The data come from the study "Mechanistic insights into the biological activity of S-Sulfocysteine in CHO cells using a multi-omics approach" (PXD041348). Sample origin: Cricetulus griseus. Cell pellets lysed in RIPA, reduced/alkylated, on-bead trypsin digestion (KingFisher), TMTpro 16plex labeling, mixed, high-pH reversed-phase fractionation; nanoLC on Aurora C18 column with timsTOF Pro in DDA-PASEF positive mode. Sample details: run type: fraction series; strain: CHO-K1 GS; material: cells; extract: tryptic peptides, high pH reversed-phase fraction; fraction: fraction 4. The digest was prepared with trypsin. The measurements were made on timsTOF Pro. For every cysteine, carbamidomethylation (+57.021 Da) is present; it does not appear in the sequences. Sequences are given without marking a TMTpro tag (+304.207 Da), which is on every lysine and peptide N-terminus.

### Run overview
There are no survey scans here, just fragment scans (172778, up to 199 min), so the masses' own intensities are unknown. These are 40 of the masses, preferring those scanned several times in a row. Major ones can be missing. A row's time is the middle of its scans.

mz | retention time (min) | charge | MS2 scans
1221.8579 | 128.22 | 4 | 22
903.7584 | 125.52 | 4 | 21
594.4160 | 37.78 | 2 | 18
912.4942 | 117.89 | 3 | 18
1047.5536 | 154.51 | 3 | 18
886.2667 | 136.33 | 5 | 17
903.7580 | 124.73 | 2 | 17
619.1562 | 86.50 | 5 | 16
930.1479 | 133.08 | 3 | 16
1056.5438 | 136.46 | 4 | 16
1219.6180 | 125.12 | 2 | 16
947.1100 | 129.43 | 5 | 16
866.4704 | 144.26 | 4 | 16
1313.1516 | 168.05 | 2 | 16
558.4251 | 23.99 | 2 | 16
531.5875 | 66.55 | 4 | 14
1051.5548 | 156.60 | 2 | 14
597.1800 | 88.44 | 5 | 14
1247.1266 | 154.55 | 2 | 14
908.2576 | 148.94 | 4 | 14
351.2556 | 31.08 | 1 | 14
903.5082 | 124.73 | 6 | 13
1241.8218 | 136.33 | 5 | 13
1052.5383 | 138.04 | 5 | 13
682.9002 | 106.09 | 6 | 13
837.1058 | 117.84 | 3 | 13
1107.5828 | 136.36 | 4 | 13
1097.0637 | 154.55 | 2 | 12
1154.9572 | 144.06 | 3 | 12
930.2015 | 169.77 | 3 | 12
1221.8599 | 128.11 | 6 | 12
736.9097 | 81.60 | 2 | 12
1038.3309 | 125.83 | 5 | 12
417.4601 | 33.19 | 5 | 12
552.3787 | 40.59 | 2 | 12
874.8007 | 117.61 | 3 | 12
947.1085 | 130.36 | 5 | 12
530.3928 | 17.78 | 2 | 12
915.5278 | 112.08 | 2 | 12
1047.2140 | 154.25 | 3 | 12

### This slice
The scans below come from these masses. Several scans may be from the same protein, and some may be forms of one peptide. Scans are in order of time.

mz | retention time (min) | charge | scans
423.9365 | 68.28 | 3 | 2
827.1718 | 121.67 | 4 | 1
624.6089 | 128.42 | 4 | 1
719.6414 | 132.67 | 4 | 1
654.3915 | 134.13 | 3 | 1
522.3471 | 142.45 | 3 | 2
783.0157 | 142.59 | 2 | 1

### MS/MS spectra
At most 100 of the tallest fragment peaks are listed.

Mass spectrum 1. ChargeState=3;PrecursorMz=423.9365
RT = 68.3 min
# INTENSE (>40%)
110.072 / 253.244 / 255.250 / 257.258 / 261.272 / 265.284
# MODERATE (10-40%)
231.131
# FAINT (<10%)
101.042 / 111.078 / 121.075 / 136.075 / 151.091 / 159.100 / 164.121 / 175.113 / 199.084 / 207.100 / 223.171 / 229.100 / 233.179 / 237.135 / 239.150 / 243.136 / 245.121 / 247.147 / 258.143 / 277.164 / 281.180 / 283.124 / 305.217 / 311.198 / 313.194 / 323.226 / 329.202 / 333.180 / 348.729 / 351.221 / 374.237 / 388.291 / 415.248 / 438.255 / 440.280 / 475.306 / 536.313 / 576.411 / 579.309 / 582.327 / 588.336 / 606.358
Peak labels: -
Likeliest peptide: no reliable match

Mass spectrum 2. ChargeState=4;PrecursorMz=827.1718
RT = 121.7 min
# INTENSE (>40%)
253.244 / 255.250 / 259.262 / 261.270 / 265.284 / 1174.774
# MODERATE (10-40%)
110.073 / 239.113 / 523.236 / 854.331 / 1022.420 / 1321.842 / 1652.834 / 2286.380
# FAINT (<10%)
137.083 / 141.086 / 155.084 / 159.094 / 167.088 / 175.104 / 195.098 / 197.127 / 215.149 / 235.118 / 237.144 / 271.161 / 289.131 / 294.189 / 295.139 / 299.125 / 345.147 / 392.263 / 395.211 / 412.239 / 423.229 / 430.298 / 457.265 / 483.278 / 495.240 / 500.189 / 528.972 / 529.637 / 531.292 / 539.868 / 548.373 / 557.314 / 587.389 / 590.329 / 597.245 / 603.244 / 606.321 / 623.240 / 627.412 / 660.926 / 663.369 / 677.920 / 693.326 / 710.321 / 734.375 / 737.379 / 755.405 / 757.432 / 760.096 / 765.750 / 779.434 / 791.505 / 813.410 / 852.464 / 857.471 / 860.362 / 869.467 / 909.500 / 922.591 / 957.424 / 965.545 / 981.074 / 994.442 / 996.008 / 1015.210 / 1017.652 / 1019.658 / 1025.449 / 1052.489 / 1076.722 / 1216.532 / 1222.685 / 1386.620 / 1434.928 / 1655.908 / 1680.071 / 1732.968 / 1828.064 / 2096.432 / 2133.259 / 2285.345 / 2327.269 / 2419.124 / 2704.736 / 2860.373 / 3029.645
Peak labels: -
Likeliest peptide: not identified

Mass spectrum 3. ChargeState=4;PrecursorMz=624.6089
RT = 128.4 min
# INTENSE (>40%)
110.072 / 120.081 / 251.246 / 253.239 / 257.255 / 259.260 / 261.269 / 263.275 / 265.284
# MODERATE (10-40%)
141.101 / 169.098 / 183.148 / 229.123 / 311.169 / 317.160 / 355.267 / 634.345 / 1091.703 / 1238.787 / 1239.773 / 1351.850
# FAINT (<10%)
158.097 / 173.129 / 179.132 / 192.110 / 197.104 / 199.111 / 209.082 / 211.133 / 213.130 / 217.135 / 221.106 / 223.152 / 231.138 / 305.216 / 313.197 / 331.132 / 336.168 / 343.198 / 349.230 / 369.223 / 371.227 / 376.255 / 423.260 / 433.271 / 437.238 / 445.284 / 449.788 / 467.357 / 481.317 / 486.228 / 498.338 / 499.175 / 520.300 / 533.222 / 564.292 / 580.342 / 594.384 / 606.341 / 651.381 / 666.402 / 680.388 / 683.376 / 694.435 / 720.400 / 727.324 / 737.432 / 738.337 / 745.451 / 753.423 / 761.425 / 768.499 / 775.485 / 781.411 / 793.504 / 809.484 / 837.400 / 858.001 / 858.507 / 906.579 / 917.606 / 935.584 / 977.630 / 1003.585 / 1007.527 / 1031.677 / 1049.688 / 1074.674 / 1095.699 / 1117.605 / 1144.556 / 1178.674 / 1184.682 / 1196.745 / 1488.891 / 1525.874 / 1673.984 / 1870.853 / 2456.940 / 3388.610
Peak labels: y4 498.338, y10 1091.703, y11 1238.787, y12 1351.850, y13 1488.891, y14^2 809.484, y15^2 858.001, b1 376.255, b2 433.271, b3 520.300, b4 634.345, b5 781.411, b7 1007.527, b8 1144.556, y4-NH3 481.317, y6-NH3 694.435, y7-NH3 793.504, y8-NH3 906.579, y9-NH3 977.630, y10-NH3 1074.674, a5 753.423, internal VGR 313.197, immonium H 110.072, immonium F 120.081
Likeliest peptide: AGSNFPEHIFPALVGRPIIR [confident, 99%]
Source protein: Actin-related protein 2 (LOC118237649, A0A8C2QJM9)

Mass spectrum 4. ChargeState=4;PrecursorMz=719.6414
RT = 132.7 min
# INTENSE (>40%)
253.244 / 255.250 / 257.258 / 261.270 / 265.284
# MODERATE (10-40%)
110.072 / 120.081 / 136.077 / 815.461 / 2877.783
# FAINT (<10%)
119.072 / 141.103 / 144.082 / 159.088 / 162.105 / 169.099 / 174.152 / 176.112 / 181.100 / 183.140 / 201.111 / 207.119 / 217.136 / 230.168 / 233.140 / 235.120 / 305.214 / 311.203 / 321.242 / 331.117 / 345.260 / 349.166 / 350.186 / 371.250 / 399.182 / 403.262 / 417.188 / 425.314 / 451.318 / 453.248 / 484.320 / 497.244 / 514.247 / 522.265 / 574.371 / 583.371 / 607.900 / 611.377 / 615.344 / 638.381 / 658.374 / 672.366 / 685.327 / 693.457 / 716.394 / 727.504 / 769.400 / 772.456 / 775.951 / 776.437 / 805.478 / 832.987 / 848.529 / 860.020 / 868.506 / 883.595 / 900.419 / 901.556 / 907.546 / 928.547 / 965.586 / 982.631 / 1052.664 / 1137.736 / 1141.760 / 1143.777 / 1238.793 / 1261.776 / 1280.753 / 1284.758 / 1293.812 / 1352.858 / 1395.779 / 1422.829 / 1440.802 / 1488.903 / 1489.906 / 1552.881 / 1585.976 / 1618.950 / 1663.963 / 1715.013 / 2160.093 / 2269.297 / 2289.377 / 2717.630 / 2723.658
Peak labels: y13 1488.903, y15 1715.013, b2 522.265, b3 685.327, b6 900.419, y11-NH3^2 611.377, immonium H 110.072, immonium F 120.081, immonium Y 136.077, cleaved tag 305.214, y13 iso1 1489.906
Likeliest peptide: CGYAGSNFPEHIFPALVGRPIIR [fairly confident, 90%]
Source protein: Actin-related protein 2 (LOC118237649, A0A8C2QJM9)

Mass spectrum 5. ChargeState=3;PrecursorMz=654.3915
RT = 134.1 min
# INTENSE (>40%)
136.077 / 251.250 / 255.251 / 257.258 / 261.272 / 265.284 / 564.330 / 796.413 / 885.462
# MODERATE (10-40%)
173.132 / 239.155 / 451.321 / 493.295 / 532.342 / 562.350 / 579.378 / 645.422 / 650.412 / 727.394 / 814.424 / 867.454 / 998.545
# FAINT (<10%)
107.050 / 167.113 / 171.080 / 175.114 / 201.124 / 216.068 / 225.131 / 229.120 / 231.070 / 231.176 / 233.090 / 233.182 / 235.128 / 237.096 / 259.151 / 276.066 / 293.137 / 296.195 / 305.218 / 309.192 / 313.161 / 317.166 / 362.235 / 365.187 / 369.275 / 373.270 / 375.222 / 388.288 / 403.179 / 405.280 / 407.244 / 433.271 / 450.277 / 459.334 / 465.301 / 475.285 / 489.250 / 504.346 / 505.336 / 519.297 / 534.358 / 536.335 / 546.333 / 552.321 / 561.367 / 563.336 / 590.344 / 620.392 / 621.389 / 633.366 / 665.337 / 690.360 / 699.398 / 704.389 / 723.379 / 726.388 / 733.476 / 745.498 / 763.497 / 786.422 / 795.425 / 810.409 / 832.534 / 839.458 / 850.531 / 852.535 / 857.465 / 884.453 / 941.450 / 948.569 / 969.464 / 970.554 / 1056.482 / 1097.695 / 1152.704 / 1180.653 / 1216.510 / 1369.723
Peak labels: y1 451.321, y2 579.378, y3 650.412, y4 763.497, y5 850.531, b2 493.295, b3 564.330, b4 727.394, b5 814.424, b6 885.462, b7 998.545, y2-H2O 561.367, y2-NH3 562.350, b2-H2O 475.285, b5-H2O 796.413, b6-H2O 867.454, b9-H2O 1180.653, a2 465.301, a3 536.335, a4 699.398, a6 857.465, a7 970.554, immonium Y 136.077
Likeliest peptide: STAYSALISIAQK [confident, 99%]
Source protein: Cytosolic Fe-S cluster assembly factor NUBP2 (NUBP2, A0A8C2N5J4)

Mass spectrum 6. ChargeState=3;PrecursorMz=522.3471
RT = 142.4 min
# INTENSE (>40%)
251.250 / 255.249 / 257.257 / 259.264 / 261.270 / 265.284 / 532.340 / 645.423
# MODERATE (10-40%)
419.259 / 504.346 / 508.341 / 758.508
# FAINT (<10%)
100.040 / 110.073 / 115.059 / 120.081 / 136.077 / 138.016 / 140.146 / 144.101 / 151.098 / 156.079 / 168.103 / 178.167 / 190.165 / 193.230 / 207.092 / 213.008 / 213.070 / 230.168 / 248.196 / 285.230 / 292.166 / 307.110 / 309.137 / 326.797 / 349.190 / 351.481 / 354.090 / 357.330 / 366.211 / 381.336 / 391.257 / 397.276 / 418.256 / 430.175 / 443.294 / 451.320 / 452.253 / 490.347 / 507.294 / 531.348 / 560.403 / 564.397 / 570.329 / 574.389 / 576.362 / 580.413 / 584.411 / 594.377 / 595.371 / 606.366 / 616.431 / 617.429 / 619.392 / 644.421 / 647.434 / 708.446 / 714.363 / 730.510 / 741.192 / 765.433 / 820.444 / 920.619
Peak labels: y1 451.320, y2 508.341, y3 595.371, y4 708.446, y6 920.619, b1 419.259, b2 532.340, b3 645.423, b4 758.508, a1 391.257, a2 504.346, a3 617.429, a4 730.510
Likeliest peptide: NIILVLSGK [confident, 99%]
Source protein: Cytosolic Fe-S cluster assembly factor NUBP2 (NUBP2, A0A8C2N5J4)

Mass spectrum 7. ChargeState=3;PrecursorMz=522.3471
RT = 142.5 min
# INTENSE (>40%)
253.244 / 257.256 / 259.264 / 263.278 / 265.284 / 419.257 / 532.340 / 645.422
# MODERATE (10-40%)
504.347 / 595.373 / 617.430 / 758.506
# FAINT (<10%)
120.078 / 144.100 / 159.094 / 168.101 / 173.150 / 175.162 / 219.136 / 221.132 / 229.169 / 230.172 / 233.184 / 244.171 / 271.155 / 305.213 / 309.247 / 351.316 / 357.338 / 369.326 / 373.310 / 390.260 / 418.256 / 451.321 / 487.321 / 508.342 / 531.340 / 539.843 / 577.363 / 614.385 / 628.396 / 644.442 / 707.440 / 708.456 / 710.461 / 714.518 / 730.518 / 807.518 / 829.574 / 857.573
The same precursor as scan 6 and at about the same time. The peaks in common include scan 6's b1, b2, b3, b4, y1, y2, y3 and y4.
Peak labels: y1 451.321, y2 508.342, y3 595.373, y4 708.456, y5 807.518, b1 419.257, b2 532.340, b3 645.422, b4 758.506, b5 857.573, y3-H2O 577.363, b3-NH3 628.396, a2 504.347, a3 617.430, a4 730.518, cleaved tag 305.213
Likeliest peptide: NIILVLSGK [confident, 99%]
Source protein: Cytosolic Fe-S cluster assembly factor NUBP2 (NUBP2, A0A8C2N5J4)

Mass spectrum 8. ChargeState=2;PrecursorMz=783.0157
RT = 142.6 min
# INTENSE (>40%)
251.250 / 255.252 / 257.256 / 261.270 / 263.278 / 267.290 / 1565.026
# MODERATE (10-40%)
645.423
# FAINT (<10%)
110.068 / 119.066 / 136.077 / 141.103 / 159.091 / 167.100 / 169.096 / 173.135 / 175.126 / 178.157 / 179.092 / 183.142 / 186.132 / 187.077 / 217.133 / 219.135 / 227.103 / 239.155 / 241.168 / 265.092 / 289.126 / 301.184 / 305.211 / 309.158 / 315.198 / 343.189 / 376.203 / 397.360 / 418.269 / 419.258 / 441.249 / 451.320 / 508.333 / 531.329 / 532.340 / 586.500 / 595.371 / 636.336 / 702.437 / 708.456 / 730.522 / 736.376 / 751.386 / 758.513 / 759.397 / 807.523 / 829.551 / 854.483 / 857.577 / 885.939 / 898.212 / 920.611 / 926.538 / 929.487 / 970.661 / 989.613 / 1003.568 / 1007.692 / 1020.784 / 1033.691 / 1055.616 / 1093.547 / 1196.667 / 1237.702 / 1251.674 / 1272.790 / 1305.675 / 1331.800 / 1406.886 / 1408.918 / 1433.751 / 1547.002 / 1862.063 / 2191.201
The same neutral mass as scan 6, in a different charge state and at about the same time. The peaks in common include that scan's b1, b2, b3, b4, y1, y3, y4 and y6.
Peak labels: y1 451.320, y3 595.371, y4 708.456, y5 807.523, y6 920.611, y7 1033.691, b1 419.258, b2 532.340, b3 645.423, b4 758.513, b5 857.577, b6 970.661, precursor 1565.026, cleaved tag 305.211
Likeliest peptide: NIILVLSGK [fairly confident, 90%]
Source protein: Cytosolic Fe-S cluster assembly factor NUBP2 (NUBP2, A0A8C2N5J4)

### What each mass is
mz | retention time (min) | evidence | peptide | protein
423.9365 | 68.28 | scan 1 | unknown | -
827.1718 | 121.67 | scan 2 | unknown | -
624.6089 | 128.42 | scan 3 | AGSNFPEHIFPALVGRPIIR | Actin-related protein 2 (A0A8C2QJM9)
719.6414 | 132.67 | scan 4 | CGYAGSNFPEHIFPALVGRPIIR | Actin-related protein 2 (A0A8C2QJM9)
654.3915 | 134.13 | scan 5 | STAYSALISIAQK | NUBP2
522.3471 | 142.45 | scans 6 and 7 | NIILVLSGK | NUBP2
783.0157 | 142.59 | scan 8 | NIILVLSGK | NUBP2

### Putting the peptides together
- Scans 3 and 4: 2 peptides of Actin-related protein 2 (LOC118237649, A0A8C2QJM9). These scans cover residues 20-42 of its 394 residues.
- Scans 5, 6, 7 and 8: 2 peptides of Cytosolic Fe-S cluster assembly factor NUBP2 (NUBP2, A0A8C2N5J4). These scans cover residues 19-27 and 253-265 of its 275 residues.